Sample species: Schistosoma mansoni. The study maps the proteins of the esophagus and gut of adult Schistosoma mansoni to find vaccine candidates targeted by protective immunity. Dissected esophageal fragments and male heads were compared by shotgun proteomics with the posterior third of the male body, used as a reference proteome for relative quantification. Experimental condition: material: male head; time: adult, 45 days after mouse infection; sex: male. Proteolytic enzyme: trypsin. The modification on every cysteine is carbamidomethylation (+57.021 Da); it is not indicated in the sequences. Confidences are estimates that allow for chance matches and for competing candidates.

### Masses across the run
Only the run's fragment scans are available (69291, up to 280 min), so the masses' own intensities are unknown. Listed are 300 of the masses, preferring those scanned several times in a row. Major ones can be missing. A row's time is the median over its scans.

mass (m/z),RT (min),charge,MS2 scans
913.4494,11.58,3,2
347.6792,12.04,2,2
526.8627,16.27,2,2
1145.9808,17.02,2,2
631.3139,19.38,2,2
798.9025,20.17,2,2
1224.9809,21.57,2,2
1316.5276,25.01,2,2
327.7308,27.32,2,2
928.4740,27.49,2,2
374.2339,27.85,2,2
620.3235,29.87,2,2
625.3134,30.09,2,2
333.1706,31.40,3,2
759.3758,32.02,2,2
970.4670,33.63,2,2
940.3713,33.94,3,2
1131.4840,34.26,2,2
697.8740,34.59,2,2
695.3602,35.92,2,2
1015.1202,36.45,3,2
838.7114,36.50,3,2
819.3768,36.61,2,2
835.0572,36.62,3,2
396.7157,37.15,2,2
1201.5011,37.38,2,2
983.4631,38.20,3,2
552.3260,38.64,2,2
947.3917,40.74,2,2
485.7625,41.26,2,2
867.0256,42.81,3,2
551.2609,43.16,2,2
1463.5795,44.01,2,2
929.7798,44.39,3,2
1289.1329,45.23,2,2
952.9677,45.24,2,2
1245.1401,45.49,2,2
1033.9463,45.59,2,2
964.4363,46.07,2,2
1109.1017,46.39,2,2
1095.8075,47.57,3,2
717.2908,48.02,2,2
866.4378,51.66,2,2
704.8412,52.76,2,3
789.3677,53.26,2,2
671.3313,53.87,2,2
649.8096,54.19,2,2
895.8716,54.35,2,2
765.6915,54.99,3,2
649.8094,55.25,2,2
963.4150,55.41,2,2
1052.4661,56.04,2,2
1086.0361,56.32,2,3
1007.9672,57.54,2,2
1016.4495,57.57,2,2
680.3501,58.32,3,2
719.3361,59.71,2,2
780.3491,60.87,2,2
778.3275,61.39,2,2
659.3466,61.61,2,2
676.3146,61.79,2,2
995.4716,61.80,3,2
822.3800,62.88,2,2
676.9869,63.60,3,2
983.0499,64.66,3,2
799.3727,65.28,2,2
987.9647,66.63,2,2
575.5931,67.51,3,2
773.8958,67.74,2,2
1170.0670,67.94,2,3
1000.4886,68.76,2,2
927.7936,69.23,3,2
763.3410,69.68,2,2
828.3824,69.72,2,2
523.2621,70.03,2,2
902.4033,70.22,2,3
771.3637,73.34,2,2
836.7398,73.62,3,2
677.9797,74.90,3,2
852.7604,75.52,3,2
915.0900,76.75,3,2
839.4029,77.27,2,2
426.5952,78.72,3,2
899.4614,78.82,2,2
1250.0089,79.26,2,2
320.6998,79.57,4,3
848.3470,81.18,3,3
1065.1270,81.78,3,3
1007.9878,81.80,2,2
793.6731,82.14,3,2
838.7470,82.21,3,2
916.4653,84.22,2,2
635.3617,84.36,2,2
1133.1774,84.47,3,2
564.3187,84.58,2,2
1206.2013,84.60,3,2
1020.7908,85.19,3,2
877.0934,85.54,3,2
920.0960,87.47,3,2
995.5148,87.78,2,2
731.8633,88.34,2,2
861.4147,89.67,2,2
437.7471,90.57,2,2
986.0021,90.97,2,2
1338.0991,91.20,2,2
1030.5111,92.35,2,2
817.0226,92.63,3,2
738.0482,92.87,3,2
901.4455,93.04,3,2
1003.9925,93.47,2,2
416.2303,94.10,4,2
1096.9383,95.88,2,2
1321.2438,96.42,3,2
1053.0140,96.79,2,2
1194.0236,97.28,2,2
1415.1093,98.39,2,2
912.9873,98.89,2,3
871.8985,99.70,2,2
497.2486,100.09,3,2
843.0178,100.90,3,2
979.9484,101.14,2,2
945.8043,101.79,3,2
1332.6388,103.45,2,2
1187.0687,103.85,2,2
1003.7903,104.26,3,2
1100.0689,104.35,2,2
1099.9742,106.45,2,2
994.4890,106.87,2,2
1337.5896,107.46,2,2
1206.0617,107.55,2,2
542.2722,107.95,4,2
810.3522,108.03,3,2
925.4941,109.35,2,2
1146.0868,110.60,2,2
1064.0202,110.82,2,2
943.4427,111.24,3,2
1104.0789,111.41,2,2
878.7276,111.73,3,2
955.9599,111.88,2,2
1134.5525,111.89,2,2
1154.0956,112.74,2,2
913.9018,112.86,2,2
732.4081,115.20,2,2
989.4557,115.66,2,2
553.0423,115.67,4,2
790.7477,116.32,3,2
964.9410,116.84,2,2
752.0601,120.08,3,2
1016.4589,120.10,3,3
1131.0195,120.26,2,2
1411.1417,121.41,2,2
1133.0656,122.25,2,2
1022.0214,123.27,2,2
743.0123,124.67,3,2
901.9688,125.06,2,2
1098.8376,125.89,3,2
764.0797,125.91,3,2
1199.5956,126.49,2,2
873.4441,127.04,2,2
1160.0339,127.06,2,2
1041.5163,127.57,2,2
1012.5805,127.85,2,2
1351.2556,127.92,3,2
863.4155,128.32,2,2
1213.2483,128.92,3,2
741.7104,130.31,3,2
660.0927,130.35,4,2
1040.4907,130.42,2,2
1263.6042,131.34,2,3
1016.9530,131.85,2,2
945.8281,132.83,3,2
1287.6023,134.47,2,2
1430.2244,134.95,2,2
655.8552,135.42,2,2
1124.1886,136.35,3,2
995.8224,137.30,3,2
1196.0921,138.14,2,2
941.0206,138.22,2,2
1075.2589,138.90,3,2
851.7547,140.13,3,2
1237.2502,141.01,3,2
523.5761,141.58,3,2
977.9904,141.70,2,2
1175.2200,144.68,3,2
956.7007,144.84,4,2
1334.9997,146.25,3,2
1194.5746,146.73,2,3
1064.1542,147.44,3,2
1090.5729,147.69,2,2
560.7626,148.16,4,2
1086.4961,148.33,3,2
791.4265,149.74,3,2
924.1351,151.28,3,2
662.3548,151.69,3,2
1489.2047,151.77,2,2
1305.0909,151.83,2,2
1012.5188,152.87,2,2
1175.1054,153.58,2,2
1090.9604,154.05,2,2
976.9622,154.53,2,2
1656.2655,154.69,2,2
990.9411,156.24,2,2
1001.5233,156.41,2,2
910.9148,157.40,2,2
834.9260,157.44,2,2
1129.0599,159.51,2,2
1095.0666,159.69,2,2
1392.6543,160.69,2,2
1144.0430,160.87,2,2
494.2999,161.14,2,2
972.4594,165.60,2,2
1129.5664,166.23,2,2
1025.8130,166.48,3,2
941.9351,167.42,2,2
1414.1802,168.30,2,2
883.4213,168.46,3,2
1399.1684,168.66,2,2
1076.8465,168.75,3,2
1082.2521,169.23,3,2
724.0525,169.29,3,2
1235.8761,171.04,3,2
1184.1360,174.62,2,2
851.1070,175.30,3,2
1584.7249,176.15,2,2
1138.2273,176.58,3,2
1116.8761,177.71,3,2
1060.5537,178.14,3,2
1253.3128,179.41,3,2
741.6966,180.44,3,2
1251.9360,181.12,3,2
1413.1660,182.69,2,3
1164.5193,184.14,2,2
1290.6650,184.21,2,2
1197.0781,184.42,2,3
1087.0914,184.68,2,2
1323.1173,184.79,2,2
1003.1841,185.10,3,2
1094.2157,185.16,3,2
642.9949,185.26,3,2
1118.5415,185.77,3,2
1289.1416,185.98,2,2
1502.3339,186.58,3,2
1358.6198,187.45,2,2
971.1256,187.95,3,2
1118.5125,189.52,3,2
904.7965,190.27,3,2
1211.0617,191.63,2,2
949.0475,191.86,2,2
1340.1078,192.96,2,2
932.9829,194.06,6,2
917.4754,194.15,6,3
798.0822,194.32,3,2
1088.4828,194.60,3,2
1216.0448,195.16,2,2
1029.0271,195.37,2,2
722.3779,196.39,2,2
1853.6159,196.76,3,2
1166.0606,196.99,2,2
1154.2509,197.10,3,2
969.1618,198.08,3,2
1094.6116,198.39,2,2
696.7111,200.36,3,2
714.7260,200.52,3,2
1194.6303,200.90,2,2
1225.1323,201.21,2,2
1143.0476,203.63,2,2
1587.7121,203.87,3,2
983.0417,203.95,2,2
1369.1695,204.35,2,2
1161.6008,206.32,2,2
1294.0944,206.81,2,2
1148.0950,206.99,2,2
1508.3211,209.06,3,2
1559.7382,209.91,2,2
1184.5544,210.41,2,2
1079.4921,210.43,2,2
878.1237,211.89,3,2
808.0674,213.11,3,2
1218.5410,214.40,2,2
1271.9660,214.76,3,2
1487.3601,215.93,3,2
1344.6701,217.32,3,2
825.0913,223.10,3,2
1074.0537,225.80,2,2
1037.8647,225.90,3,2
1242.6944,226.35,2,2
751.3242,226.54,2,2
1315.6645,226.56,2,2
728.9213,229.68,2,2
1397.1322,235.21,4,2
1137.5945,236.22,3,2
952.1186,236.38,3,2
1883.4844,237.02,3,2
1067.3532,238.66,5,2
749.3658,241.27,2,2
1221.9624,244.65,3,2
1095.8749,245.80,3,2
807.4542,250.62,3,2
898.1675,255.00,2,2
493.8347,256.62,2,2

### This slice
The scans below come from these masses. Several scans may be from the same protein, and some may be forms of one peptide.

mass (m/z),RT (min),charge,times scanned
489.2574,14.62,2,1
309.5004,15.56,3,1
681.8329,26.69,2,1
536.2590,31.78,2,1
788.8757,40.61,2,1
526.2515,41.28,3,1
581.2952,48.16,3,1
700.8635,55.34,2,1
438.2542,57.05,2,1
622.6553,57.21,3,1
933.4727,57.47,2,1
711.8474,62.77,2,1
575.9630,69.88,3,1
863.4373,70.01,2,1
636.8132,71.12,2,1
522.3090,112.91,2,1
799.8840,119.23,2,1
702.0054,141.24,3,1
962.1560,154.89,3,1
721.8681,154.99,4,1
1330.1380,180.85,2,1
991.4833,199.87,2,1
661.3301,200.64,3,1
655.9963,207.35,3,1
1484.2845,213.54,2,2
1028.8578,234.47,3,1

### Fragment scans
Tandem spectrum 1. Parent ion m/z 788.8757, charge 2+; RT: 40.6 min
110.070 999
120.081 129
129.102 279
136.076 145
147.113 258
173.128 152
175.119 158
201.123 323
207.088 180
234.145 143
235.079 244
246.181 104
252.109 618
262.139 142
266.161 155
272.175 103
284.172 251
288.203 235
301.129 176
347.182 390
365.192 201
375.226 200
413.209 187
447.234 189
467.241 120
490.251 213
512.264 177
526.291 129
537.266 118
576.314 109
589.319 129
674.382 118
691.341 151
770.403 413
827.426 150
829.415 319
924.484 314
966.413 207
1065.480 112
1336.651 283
Rank 1: HNLFVSSTEDYHK [0.99]
Interpreted peaks:
| m/z | ion |
|---|---|
| 110.070 | immonium H |
| 252.109 | b2 |
| 347.182 | b3-H2O |
| 129.102 | y1-H2O |
| 147.113 | y1 |
| 284.172 | y2 |
| 235.079 | b2-NH3 |
| 966.413 | y8 |
| 365.192 | b3 |
| 447.234 | y3 |
| 512.264 | b4 |
| 301.129 | internal YH |
| 266.161 | y2-H2O |
| 136.076 | immonium Y |
| 120.081 | immonium F |
| 1065.480 | y9 |

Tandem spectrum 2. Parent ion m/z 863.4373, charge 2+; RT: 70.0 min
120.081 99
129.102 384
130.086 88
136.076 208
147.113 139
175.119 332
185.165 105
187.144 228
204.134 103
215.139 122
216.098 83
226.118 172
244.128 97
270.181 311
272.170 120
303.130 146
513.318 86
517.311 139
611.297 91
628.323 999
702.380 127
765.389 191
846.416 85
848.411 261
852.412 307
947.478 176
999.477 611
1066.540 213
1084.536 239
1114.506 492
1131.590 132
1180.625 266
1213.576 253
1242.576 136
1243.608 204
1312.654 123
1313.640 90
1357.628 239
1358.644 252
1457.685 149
Rank 1: GVIVDKDFSHPQMPR [0.99]
Interpreted peaks:
| m/z | ion |
|---|---|
| 628.323 | y5 |
| 999.477 | y8 |
| 1114.506 | y9 |
| 129.102 | a2 |
| 175.119 | y1 |
| 270.181 | b3 |
| 852.412 | y7 |
| 1357.628 | y11 |
| 226.118 | internal PQ |
| 272.170 | y2 |
| 120.081 | immonium F |
| 244.128 | internal DK |
| 611.297 | y5-NH3 |

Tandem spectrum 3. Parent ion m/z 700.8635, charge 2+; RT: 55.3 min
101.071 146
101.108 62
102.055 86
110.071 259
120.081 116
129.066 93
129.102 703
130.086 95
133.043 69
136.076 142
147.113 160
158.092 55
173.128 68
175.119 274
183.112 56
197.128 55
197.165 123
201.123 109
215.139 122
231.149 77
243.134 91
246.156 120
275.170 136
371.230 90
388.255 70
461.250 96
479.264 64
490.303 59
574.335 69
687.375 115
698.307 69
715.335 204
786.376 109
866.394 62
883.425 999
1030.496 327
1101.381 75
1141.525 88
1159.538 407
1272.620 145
Rank 1: KIEFPAPNEEAR [0.99]
Interpreted peaks:
| m/z | ion |
|---|---|
| 883.425 | y8 |
| 1159.538 | y10 |
| 1030.496 | y9 |
| 175.119 | y1 |
| 715.335 | y6 |
| 1272.620 | y11 |
| 215.139 | internal IE-CO |
| 246.156 | y2 |
| 120.081 | immonium F |
| 786.376 | y7 |
| 243.134 | internal IE |
| 371.230 | b3 |
| 1141.525 | y10-H2O |
| 102.055 | immonium E |
| 698.307 | y6-NH3 |
| 866.394 | y8-NH3 |
| 101.108 | a1 |
| 158.092 | y1-NH3 |

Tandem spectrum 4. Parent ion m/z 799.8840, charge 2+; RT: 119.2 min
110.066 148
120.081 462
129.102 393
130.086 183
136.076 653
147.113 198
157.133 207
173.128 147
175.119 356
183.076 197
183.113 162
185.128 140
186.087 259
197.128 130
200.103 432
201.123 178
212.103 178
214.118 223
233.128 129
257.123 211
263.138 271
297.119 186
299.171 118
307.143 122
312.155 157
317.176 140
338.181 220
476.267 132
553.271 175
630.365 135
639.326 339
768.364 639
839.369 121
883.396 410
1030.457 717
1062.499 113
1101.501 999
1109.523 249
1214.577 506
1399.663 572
Rank 1: AQGQLAFDEYGRPF [0.99]
Interpreted peaks:
| m/z | ion |
|---|---|
| 1101.501 | y9 |
| 1030.457 | y8 |
| 136.076 | immonium Y |
| 768.364 | y6 |
| 1399.663 | y12 |
| 1214.577 | y10 |
| 120.081 | immonium F |
| 200.103 | b2 |
| 883.396 | y7 |
| 639.326 | y5 |
| 263.138 | y2 |
| 186.087 | internal QG |
| 257.123 | b3 |
| 157.133 | internal LA-CO |
| 183.076 | b2-NH3 |
| 185.128 | internal LA |
| 476.267 | y4 |
| 299.171 | internal GQL |

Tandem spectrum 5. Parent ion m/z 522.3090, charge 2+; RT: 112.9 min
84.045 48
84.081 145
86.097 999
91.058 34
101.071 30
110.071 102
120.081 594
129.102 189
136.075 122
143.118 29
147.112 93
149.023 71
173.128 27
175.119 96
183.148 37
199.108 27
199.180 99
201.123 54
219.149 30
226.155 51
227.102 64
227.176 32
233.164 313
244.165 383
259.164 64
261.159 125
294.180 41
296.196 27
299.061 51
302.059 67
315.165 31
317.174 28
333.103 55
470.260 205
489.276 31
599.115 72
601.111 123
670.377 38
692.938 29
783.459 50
Rank 1: LFLSIPEPK [0.99]
Interpreted peaks:
| m/z | ion |
|---|---|
| 86.097 | immonium L/I |
| 120.081 | immonium F |
| 244.165 | y2 |
| 233.164 | a2 |
| 470.260 | y4 |
| 129.102 | y1-H2O |
| 84.081 | immonium K-NH3 |
| 261.159 | b2 |
| 147.112 | y1 |
| 227.102 | internal PE |
| 201.123 | internal LS |
| 226.155 | y2-H2O |
| 783.459 | y7 |
| 84.045 | immonium E-H2O |
| 670.377 | y6 |
| 199.108 | internal PE-CO |
| 173.128 | internal LS-CO |

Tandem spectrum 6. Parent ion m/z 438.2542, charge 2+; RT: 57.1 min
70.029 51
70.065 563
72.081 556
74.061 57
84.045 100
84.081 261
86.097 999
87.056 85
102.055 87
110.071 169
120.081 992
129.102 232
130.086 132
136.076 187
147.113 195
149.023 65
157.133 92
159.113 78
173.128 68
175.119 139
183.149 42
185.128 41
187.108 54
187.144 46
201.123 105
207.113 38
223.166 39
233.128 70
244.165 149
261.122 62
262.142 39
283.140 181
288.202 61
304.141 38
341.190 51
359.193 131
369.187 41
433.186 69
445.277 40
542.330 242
Rank 1: VSFPGQLK [0.99]
Interpreted peaks:
| m/z | ion |
|---|---|
| 86.097 | immonium L/I |
| 120.081 | immonium F |
| 70.065 | immonium P |
| 72.081 | immonium V |
| 84.081 | immonium K-NH3 |
| 542.330 | y5 |
| 129.102 | y1-H2O |
| 147.113 | y1 |
| 283.140 | internal PGQ |
| 130.086 | y1-NH3 |
| 84.045 | immonium Q-NH3 |
| 159.113 | a2 |
| 187.108 | b2 |
| 445.277 | y4 |

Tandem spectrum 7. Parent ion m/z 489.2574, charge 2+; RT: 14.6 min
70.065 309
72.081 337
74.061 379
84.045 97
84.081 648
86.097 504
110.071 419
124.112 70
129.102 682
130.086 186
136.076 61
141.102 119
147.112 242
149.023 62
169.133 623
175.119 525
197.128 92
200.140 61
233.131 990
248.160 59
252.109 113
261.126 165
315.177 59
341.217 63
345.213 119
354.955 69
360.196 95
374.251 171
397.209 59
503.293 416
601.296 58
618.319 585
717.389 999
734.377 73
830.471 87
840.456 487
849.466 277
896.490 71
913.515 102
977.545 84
Rank 1: M[+15.9949]IVDEAKR [0.99]
Interpreted peaks:
| m/z | ion |
|---|---|
| 717.389 | y6 |
| 233.131 | a2 |
| 84.081 | immonium K-NH3 |
| 618.319 | y5 |
| 175.119 | y1 |
| 86.097 | immonium L/I |
| 503.293 | y4 |
| 72.081 | immonium V |
| 374.251 | y3 |
| 261.126 | b2 |
| 84.045 | immonium E-H2O |
| 360.196 | b3 |
| 197.128 | b2-CH4SO |
| 830.471 | y7 |
| 200.140 | internal AK |
| 601.296 | y5-NH3 |

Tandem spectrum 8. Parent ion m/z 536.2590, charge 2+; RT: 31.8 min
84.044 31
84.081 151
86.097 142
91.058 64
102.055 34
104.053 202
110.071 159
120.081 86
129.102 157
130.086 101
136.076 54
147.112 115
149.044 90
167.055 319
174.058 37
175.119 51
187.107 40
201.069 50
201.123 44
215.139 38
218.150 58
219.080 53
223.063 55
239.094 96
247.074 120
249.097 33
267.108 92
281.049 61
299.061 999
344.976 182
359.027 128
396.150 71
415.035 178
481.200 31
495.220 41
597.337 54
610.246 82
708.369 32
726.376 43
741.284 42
Rank 1: MDVEHEIAK [0.99]
Interpreted peaks:
| m/z | ion |
|---|---|
| 104.053 | immonium M |
| 110.071 | immonium H |
| 129.102 | y1-H2O |
| 84.081 | immonium K-NH3 |
| 86.097 | immonium L/I |
| 247.074 | b2 |
| 147.112 | y1 |
| 130.086 | y1-NH3 |
| 396.150 | internal EHE |
| 218.150 | y2 |
| 597.337 | y5 |
| 219.080 | a2 |
| 201.123 | y2-NH3 |
| 726.376 | y6 |
| 741.284 | b6 |
| 495.220 | internal VEHE |
| 102.055 | immonium E |
| 708.369 | y6-H2O |
| 481.200 | internal DVEH |
| 84.044 | immonium E-H2O |

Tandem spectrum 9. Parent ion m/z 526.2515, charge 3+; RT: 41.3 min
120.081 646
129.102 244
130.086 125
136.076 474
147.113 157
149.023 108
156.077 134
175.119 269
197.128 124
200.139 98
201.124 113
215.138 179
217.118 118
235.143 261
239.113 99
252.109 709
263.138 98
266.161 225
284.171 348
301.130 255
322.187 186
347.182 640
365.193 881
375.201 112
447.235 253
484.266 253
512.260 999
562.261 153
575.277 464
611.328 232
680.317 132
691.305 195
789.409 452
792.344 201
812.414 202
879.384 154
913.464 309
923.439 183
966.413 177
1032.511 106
Same neutral mass as scan 1, at another charge. Shared peaks include scan 1's b2, b3, b4, y1, y2, y3 and y8.
Rank 1: HNLFVSSTEDYHK [0.99]
Interpreted peaks:
| m/z | ion |
|---|---|
| 512.260 | b4 |
| 365.193 | b3 |
| 252.109 | b2 |
| 120.081 | immonium F |
| 347.182 | b3-H2O |
| 136.076 | immonium Y |
| 284.171 | y2 |
| 301.130 | internal YH |
| 447.235 | y3 |
| 484.266 | a4 |
| 129.102 | y1-H2O |
| 611.328 | b5 |
| 266.161 | y2-H2O |
| 792.344 | y6 |
| 691.305 | y5 |
| 966.413 | y8 |
| 147.113 | y1 |
| 879.384 | y7 |
| 562.261 | y4 |
| 130.086 | y1-NH3 |
| 375.201 | internal NLF |

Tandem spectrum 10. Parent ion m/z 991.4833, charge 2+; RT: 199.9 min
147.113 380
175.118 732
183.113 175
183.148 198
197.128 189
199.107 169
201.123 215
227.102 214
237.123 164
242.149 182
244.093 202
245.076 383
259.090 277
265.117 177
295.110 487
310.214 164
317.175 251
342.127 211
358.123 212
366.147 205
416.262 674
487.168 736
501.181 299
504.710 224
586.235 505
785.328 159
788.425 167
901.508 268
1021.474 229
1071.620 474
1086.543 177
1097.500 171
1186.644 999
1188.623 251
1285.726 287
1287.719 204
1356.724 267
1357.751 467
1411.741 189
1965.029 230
Rank 1: M[+15.9949]FAEMAVDAVLSVADLQR [0.90]
Interpreted peaks:
| m/z | ion |
|---|---|
| 1186.644 | y11 |
| 175.118 | y1 |
| 416.262 | y3 |
| 295.110 | b2 |
| 1071.620 | y10 |
| 1285.726 | y12 |
| 901.508 | y8 |
| 366.147 | b3 |
| 788.425 | y7 |

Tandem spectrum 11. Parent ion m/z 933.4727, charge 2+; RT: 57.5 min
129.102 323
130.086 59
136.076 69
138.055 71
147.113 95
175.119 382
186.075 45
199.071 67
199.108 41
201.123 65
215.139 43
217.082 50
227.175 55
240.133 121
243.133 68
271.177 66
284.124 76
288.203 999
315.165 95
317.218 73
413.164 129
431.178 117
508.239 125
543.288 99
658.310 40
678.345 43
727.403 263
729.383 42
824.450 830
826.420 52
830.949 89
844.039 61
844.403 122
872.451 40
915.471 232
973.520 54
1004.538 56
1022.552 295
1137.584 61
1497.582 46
Rank 1: EAEKGTLDPTPPPTDGIK [0.90]
Interpreted peaks:
| m/z | ion |
|---|---|
| 824.450 | y8 |
| 129.102 | y1-H2O |
| 1022.552 | y10 |
| 727.403 | y7 |
| 508.239 | internal PPPTD |
| 844.403 | b8 |
| 147.113 | y1 |
| 315.165 | internal EKG |
| 317.218 | y3 |
| 1137.584 | y11 |
| 130.086 | y1-NH3 |
| 1004.538 | y10-H2O |
| 729.383 | b7 |

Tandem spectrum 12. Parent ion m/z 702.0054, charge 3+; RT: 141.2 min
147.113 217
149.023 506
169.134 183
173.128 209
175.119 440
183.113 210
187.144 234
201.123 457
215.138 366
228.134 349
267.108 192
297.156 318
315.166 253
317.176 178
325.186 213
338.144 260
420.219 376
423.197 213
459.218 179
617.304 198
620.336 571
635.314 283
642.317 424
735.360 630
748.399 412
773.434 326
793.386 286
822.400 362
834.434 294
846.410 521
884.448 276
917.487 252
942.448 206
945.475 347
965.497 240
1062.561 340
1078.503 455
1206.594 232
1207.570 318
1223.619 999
Rank 1: EHAPSIIFMDEVDSIGSTR [0.99]
Interpreted peaks:
| m/z | ion |
|---|---|
| 735.360 | y7 |
| 620.336 | y6 |
| 1078.503 | y10 |
| 175.119 | y1 |
| 748.399 | b7 |
| 420.219 | y4 |
| 945.475 | y9-H2O |
| 834.434 | y8 |
| 635.314 | b6 |
| 338.144 | b3 |
| 617.304 | b6-H2O |
| 267.108 | b2 |

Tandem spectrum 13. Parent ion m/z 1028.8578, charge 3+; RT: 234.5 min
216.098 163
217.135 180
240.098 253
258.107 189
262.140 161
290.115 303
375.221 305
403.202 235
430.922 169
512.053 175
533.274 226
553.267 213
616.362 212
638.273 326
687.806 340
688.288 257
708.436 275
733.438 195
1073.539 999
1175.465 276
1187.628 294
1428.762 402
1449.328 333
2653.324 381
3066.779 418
Rank 1: SQDDEIGDGTTGVVVLAGALLEQAEQLLDK [0.60]; something else [0.40]
Interpreted peaks:
| m/z | ion |
|---|---|
| 1073.539 | y9 |
| 375.221 | y3 |
| 688.288 | b6 |
| 616.362 | y5 |
| 216.098 | b2 |
| 262.140 | y2 |

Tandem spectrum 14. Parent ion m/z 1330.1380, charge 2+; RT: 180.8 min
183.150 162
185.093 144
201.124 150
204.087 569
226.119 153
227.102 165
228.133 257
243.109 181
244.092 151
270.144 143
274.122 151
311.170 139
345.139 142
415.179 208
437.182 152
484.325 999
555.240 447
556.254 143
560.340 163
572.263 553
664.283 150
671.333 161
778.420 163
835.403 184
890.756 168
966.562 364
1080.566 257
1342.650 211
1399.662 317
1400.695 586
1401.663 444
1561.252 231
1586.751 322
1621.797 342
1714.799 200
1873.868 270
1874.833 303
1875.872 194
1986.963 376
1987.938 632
Rank 1: DTGANLVICQWGFDDEAN[+0.9840]HLLLR as its M+1 isotope [0.80]; something else [0.20]
Interpreted peaks:
| m/z | ion |
|---|---|
| 1987.938 | y16 |
| 1400.695 | y12 |
| 572.263 | b6 |
| 555.240 | b6-NH3 |
| 1586.751 | y13 |
| 1874.833 | y15 |
| 1714.799 | y14 |
| 243.109 | internal GAN |
| 671.333 | b7 |
| 345.139 | b4 |

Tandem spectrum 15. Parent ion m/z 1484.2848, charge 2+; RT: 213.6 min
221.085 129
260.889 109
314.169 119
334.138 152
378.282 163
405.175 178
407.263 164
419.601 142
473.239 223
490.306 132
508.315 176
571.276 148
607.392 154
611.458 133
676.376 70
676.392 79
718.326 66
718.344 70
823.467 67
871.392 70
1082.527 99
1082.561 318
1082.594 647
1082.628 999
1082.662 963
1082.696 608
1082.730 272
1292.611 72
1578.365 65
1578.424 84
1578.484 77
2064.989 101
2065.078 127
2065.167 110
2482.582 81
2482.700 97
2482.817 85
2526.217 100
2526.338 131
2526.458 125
Rank 1: AFADALEAIPMALAENSGLPPIVTVSELK [0.60]; something else [0.40]
Interpreted peaks:
| m/z | ion |
|---|---|
| 1082.662 | y10 |
| 405.175 | b4 |
| 676.392 | y6 |
| 718.344 | b7 |

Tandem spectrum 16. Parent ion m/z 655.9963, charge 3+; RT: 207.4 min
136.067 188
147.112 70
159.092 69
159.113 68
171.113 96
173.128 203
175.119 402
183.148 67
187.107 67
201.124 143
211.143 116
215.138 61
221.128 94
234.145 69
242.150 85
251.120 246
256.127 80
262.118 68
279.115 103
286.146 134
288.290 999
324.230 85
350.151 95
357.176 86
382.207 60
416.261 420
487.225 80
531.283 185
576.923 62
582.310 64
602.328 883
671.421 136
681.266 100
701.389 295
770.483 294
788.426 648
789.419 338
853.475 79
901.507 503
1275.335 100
Against scan 10, the neutral mass is about 15.98 Da lighter. Shared peaks include scan 10's y1, y3, y7 and y8.
Rank 1: MFAEMAVDAVLSVADLQR [0.99]
Interpreted peaks:
| m/z | ion |
|---|---|
| 602.328 | y5 |
| 788.426 | y7 |
| 901.507 | y8 |
| 416.261 | y3 |
| 175.119 | y1 |
| 701.389 | y6 |
| 251.120 | a2 |
| 173.128 | internal LS-CO |
| 531.283 | y4 |
| 201.124 | internal LS |
| 286.146 | y2-NH3 |
| 279.115 | b2 |
| 681.266 | b6 |
| 171.113 | internal AV |
| 350.151 | b3 |
| 357.176 | internal DLQ |
| 242.150 | internal LQ |
| 159.113 | internal SV-CO |
| 187.107 | internal SV |

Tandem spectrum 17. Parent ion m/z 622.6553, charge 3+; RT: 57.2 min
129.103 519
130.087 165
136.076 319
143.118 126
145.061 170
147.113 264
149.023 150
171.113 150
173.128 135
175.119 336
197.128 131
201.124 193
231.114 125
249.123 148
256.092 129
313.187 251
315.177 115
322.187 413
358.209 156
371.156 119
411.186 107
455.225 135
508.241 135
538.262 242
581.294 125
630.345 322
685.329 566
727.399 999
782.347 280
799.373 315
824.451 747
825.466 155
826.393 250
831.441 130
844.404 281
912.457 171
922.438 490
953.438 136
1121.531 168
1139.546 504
Same neutral mass as scan 11, at another charge and at about the same time. Shared peaks include that scan's b8, y1, y7 and y8.
Rank 1: EAEKGTLDPTPPPTDGIK [0.90]
Interpreted peaks:
| m/z | ion |
|---|---|
| 727.399 | y7 |
| 824.451 | y8 |
| 129.103 | y1-H2O |
| 630.345 | y6 |
| 844.404 | b8 |
| 147.113 | y1 |
| 826.393 | b8-H2O |
| 130.087 | y1-NH3 |
| 249.123 | b5-H2O(2+) |
| 508.241 | internal PPPTD |
| 581.294 | internal PPTDGI |
| 371.156 | internal PTDG |
| 411.186 | internal DPTP |

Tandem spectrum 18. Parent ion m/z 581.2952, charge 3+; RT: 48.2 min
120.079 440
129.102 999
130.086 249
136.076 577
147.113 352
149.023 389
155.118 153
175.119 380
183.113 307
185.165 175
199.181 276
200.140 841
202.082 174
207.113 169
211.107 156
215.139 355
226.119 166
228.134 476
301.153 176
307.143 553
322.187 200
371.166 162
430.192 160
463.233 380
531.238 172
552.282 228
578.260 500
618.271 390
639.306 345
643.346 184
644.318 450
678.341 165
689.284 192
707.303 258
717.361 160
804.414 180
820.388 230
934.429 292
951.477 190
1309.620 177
Rank 1: GVIVDKDFSHPQM[+15.9949]PR [0.60]; something else [0.40]
Interpreted peaks:
| m/z | ion |
|---|---|
| 129.102 | a2 |
| 644.318 | y5 |
| 120.079 | immonium F |
| 175.119 | y1 |
| 951.477 | y8-CH4SO |
| 804.414 | y7-CH4SO |
| 1309.620 | y11-CH4SO |

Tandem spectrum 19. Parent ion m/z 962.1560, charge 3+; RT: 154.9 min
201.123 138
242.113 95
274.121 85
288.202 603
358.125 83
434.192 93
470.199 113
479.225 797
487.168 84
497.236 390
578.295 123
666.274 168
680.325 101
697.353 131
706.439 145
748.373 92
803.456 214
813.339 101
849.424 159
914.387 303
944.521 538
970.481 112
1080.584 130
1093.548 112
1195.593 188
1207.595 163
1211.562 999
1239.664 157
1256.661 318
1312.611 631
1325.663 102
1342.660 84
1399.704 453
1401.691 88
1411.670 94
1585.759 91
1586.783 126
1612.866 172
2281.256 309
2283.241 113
Rank 1: VKDTGANLVICQWGFDDEANHLLLR [0.90]
Interpreted peaks:
| m/z | ion |
|---|---|
| 288.202 | y2 |
| 1399.704 | y12 |
| 1195.593 | y10 |
| 1080.584 | y9 |
| 1325.663 | y11-NH3 |
| 1585.759 | y13 |
| 1342.660 | y11 |
Further peaks fit a co-eluting peptide: QIGNTVTPTVTFTMDGDK, 2+, precursor 962.97. Ions: y6 666.274, y7 813.339, y8 914.387, y11 1211.562, y13 1411.670

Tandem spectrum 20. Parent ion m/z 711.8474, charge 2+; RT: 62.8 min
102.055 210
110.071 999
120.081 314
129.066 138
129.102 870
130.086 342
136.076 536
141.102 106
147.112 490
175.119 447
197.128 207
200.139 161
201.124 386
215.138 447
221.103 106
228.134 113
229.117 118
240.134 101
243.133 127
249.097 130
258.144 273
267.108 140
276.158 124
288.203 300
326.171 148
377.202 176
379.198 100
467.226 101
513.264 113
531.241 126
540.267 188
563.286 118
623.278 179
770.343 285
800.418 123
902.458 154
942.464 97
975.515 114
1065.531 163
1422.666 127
Rank 1: IDEHQFIYTEK [0.99]
Interpreted peaks:
| m/z | ion |
|---|---|
| 110.071 | immonium H |
| 129.102 | y1-H2O |
| 136.076 | immonium Y |
| 147.112 | y1 |
| 201.124 | a2 |
| 130.086 | y1-NH3 |
| 120.081 | immonium F |
| 770.343 | b6 |
| 258.144 | y2-H2O |
| 102.055 | immonium E |
| 540.267 | y4 |
| 623.278 | b5 |
| 377.202 | y3 |
| 1065.531 | y8 |
| 267.108 | internal EH |
| 249.097 | internal EH-H2O |
| 276.158 | y2 |
| 800.418 | y6 |
| 229.117 | b2 |

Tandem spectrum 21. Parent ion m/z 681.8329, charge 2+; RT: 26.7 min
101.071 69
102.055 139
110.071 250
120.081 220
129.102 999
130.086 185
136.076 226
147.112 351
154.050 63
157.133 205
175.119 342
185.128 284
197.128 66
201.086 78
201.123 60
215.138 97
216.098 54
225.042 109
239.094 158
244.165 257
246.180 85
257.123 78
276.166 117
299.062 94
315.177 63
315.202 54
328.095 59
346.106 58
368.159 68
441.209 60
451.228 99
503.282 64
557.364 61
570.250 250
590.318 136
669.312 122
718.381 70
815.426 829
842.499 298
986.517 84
Rank 1: LAESM[+15.9949]PGASGAEVK [0.99]
Interpreted peaks:
| m/z | ion |
|---|---|
| 129.102 | y1-H2O |
| 815.426 | y9 |
| 147.112 | y1 |
| 185.128 | b2 |
| 157.133 | a2 |
| 130.086 | y1-NH3 |
| 102.055 | immonium E |
| 590.318 | y6 |
| 246.180 | y2 |
| 503.282 | y5 |
| 441.209 | internal PGASGA |
| 216.098 | internal GAS |

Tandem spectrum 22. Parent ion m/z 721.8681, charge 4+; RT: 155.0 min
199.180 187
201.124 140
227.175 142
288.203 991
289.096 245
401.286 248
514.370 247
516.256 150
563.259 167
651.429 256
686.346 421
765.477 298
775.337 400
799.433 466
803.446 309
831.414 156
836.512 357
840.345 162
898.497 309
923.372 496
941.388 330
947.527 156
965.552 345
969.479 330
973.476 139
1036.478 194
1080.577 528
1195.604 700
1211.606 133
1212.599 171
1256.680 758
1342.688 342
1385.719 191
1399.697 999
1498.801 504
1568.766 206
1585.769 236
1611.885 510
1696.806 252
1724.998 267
Same neutral mass as scan 19, at another charge and at about the same time. The peaks in common include scan 19's y2, y9, y10, y12 and y13.
Rank 1: VKDTGANLVICQWGFDDEANHLLLR [0.99]
Interpreted peaks:
| m/z | ion |
|---|---|
| 1399.697 | y12 |
| 288.203 | y2 |
| 1195.604 | y10 |
| 1080.577 | y9 |
| 799.433 | b8 |
| 686.346 | b7 |
| 836.512 | y7 |
| 965.552 | y8 |
| 898.497 | b9 |
| 765.477 | y6 |
| 651.429 | y5 |
| 1696.806 | y14-NH3 |
| 401.286 | y3 |
| 514.370 | y4 |
| 289.096 | internal CQ |
| 1585.769 | y13 |
| 199.180 | internal LL-CO |
| 1212.599 | y21-NH3(2+) |
| 227.175 | internal LL |

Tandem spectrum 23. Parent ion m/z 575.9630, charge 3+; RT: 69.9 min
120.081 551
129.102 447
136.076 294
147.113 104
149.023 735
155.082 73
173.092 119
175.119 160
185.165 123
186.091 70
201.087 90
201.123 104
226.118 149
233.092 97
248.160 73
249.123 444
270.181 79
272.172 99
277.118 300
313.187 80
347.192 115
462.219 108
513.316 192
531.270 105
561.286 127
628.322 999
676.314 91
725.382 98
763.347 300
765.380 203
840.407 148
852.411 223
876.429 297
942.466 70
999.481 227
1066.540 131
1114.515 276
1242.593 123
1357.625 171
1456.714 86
Same neutral mass as scan 2, in a different charge state and at about the same time. The peaks in common include scan 2's b3, y1, y2, y5, y7, y8, y9 and y11.
Rank 1: GVIVDKDFSHPQMPR [0.99]
Interpreted peaks:
| m/z | ion |
|---|---|
| 628.322 | y5 |
| 120.081 | immonium F |
| 129.102 | a2 |
| 1114.515 | y9 |
| 999.481 | y8 |
| 852.411 | y7 |
| 765.380 | y6 |
| 1357.625 | y11 |
| 175.119 | y1 |
| 226.118 | internal PQ |
| 1242.593 | y10 |
| 531.270 | y4 |
| 272.172 | y2 |
| 1456.714 | y12 |
| 270.181 | b3 |

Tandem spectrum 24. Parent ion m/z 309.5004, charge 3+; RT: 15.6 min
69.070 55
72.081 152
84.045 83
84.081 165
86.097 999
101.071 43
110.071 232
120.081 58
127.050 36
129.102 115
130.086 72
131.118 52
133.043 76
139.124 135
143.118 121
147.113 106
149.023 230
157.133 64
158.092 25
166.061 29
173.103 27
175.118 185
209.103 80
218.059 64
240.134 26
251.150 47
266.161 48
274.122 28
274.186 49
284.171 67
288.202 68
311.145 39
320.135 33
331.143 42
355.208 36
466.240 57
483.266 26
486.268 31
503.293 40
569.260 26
Rank 1: LCGIQAHK [0.99]
Interpreted peaks:
| m/z | ion |
|---|---|
| 86.097 | immonium L/I |
| 110.071 | immonium H |
| 84.081 | immonium K-NH3 |
| 129.102 | y1-H2O |
| 147.113 | y1 |
| 84.045 | immonium Q-NH3 |
| 209.103 | internal AH |
| 133.043 | immonium C(cam) |
| 130.086 | y1-NH3 |
| 284.171 | y2 |
| 218.059 | internal CG |
| 466.240 | y4-NH3 |
| 266.161 | y2-H2O |
| 101.071 | immonium Q |
| 331.143 | b3 |
| 355.208 | y3 |
| 274.122 | b2 |
| 483.266 | y4 |

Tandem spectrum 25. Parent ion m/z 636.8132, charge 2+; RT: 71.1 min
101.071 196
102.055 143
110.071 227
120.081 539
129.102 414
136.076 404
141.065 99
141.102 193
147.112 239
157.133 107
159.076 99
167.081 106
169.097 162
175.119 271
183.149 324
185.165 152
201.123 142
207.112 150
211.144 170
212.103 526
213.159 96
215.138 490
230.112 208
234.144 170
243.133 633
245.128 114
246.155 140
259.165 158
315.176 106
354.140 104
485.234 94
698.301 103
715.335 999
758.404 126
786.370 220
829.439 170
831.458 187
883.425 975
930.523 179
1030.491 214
Relative to scan 3, this peptide measures about 128.10 Da lighter. The peaks in common include that scan's y1, y2, y6, y7, y8 and y9. Shifted by that mass: that scan's b3 to 243.133 (b2 here).
Rank 1: IEFPAPNEEAR [0.99]
Interpreted peaks:
| m/z | ion |
|---|---|
| 715.335 | y6 |
| 883.425 | y8 |
| 243.133 | b2 |
| 120.081 | immonium F |
| 212.103 | internal PN |
| 215.138 | a2 |
| 175.119 | y1 |
| 786.370 | y7 |
| 1030.491 | y9 |
| 141.102 | internal PA-CO |
| 169.097 | internal PA |
| 102.055 | immonium E |
| 246.155 | y2 |
| 245.128 | internal FP |

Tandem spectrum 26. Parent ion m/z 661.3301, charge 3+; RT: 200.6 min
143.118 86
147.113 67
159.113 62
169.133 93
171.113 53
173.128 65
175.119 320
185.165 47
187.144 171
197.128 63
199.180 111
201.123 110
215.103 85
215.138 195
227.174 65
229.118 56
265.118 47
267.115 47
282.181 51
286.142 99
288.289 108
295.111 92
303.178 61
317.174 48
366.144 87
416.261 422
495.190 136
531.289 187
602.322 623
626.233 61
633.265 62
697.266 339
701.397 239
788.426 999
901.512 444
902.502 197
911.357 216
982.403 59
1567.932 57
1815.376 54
The same neutral mass as scan 10, at another charge. The peaks in common include scan 10's b2, b3, y1, y3, y7 and y8.
Rank 1: M[+15.9949]FAEMAVDAVLSVADLQR [0.99]
Interpreted peaks:
| m/z | ion |
|---|---|
| 788.426 | y7 |
| 602.322 | y5 |
| 901.512 | y8 |
| 416.261 | y3 |
| 697.266 | b6 |
| 175.119 | y1 |
| 701.397 | y6 |
| 911.357 | b8 |
| 531.289 | y4 |
| 495.190 | b4 |
| 201.123 | internal LS |
| 295.111 | b2 |
| 366.144 | b3 |
| 143.118 | internal AV-CO |
| 215.103 | internal VD |
| 173.128 | internal LS-CO |
| 633.265 | b6-CH4SO |
| 303.178 | y2 |
| 626.233 | b5 |
| 982.403 | b9 |
| 229.118 | internal DL |
| 171.113 | internal AV |
| 267.115 | a2 |

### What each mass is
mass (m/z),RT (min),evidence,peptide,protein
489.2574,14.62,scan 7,M[+15.9949]IVDEAKR,T-complex protein 1 subunit epsilon (G4VF75)
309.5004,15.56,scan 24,LCGIQAHK,T-complex protein 1 subunit epsilon (G4VF75)
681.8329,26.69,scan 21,LAESM[+15.9949]PGASGAEVK,26S proteasome regulatory subunit 8 (A0A3Q0KKA3)
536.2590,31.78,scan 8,MDVEHEIAK,T-complex protein 1 subunit epsilon (G4VF75)
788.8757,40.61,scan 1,HNLFVSSTEDYHK,T-complex protein 1 subunit epsilon (G4VF75)
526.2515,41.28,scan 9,HNLFVSSTEDYHK,T-complex protein 1 subunit epsilon (G4VF75)
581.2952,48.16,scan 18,GVIVDKDFSHPQM[+15.9949]PR (uncertain),"T-complex protein 1 subunit epsilon (G4VF75), if the peptide is right"
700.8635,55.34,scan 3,KIEFPAPNEEAR,26S proteasome regulatory subunit 8 (A0A3Q0KKA3)
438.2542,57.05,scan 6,VSFPGQLK,Protein phosphatase methylesterase 1 (A0A3Q0KVG9)
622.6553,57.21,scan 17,EAEKGTLDPTPPPTDGIK,26S proteasome regulatory subunit 8 (A0A3Q0KKA3)
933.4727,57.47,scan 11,EAEKGTLDPTPPPTDGIK,26S proteasome regulatory subunit 8 (A0A3Q0KKA3)
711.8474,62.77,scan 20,IDEHQFIYTEK,26S proteasome regulatory subunit 8 (A0A3Q0KKA3)
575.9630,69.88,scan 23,GVIVDKDFSHPQMPR,T-complex protein 1 subunit epsilon (G4VF75)
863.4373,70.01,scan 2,GVIVDKDFSHPQMPR,T-complex protein 1 subunit epsilon (G4VF75)
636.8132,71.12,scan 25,IEFPAPNEEAR,26S proteasome regulatory subunit 8 (A0A3Q0KKA3)
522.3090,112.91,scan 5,LFLSIPEPK,Protein phosphatase methylesterase 1 (A0A3Q0KVG9)
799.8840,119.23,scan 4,AQGQLAFDEYGRPF,T-complex protein 1 subunit epsilon (G4VF75)
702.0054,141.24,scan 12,EHAPSIIFMDEVDSIGSTR,26S proteasome regulatory subunit 8 (A0A3Q0KKA3)
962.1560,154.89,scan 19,VKDTGANLVICQWGFDDEANHLLLR,T-complex protein 1 subunit epsilon (G4VF75)
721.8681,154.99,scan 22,VKDTGANLVICQWGFDDEANHLLLR,T-complex protein 1 subunit epsilon (G4VF75)
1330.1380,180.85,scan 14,DTGANLVICQWGFDDEAN[+0.9840]HLLLR as its M+1 isotope (uncertain),"T-complex protein 1 subunit epsilon (G4VF75), if the peptide is right"
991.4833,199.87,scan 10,M[+15.9949]FAEMAVDAVLSVADLQR,T-complex protein 1 subunit epsilon (G4VF75)
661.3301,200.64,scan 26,M[+15.9949]FAEMAVDAVLSVADLQR,T-complex protein 1 subunit epsilon (G4VF75)
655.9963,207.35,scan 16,MFAEMAVDAVLSVADLQR,T-complex protein 1 subunit epsilon (G4VF75)
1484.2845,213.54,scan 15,AFADALEAIPMALAENSGLPPIVTVSELK (uncertain),"T-complex protein 1 subunit epsilon (G4VF75), if the peptide is right"
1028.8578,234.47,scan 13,SQDDEIGDGTTGVVVLAGALLEQAEQLLDK (uncertain),"T-complex protein 1 subunit epsilon (G4VF75), if the peptide is right"

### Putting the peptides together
- Scans 1, 2, 4, 7, 8, 9, 10, 16, 19, 22, 23, 24 and 26: 8 peptides of T-complex protein 1 subunit epsilon (G4VF75). These scans cover residues 8-21, 33-40, 86-94, 189-206, 232-246, 269-281, 297-321 and 398-405 of its 545 residues. Scans 13, 14, 15 and 18 may belong here too.
- Scans 3, 11, 12, 17, 20, 21 and 25: 6 peptides of 26S proteasome regulatory subunit 8 (A0A3Q0KKA3). These scans cover residues 28-45, 52-62, 264-282, 338-349 and 371-384 of its 430 residues.
- Scans 5 and 6: 2 peptides of Protein phosphatase methylesterase 1 (A0A3Q0KVG9). These scans cover residues 211-218 and 383-391 of its 454 residues.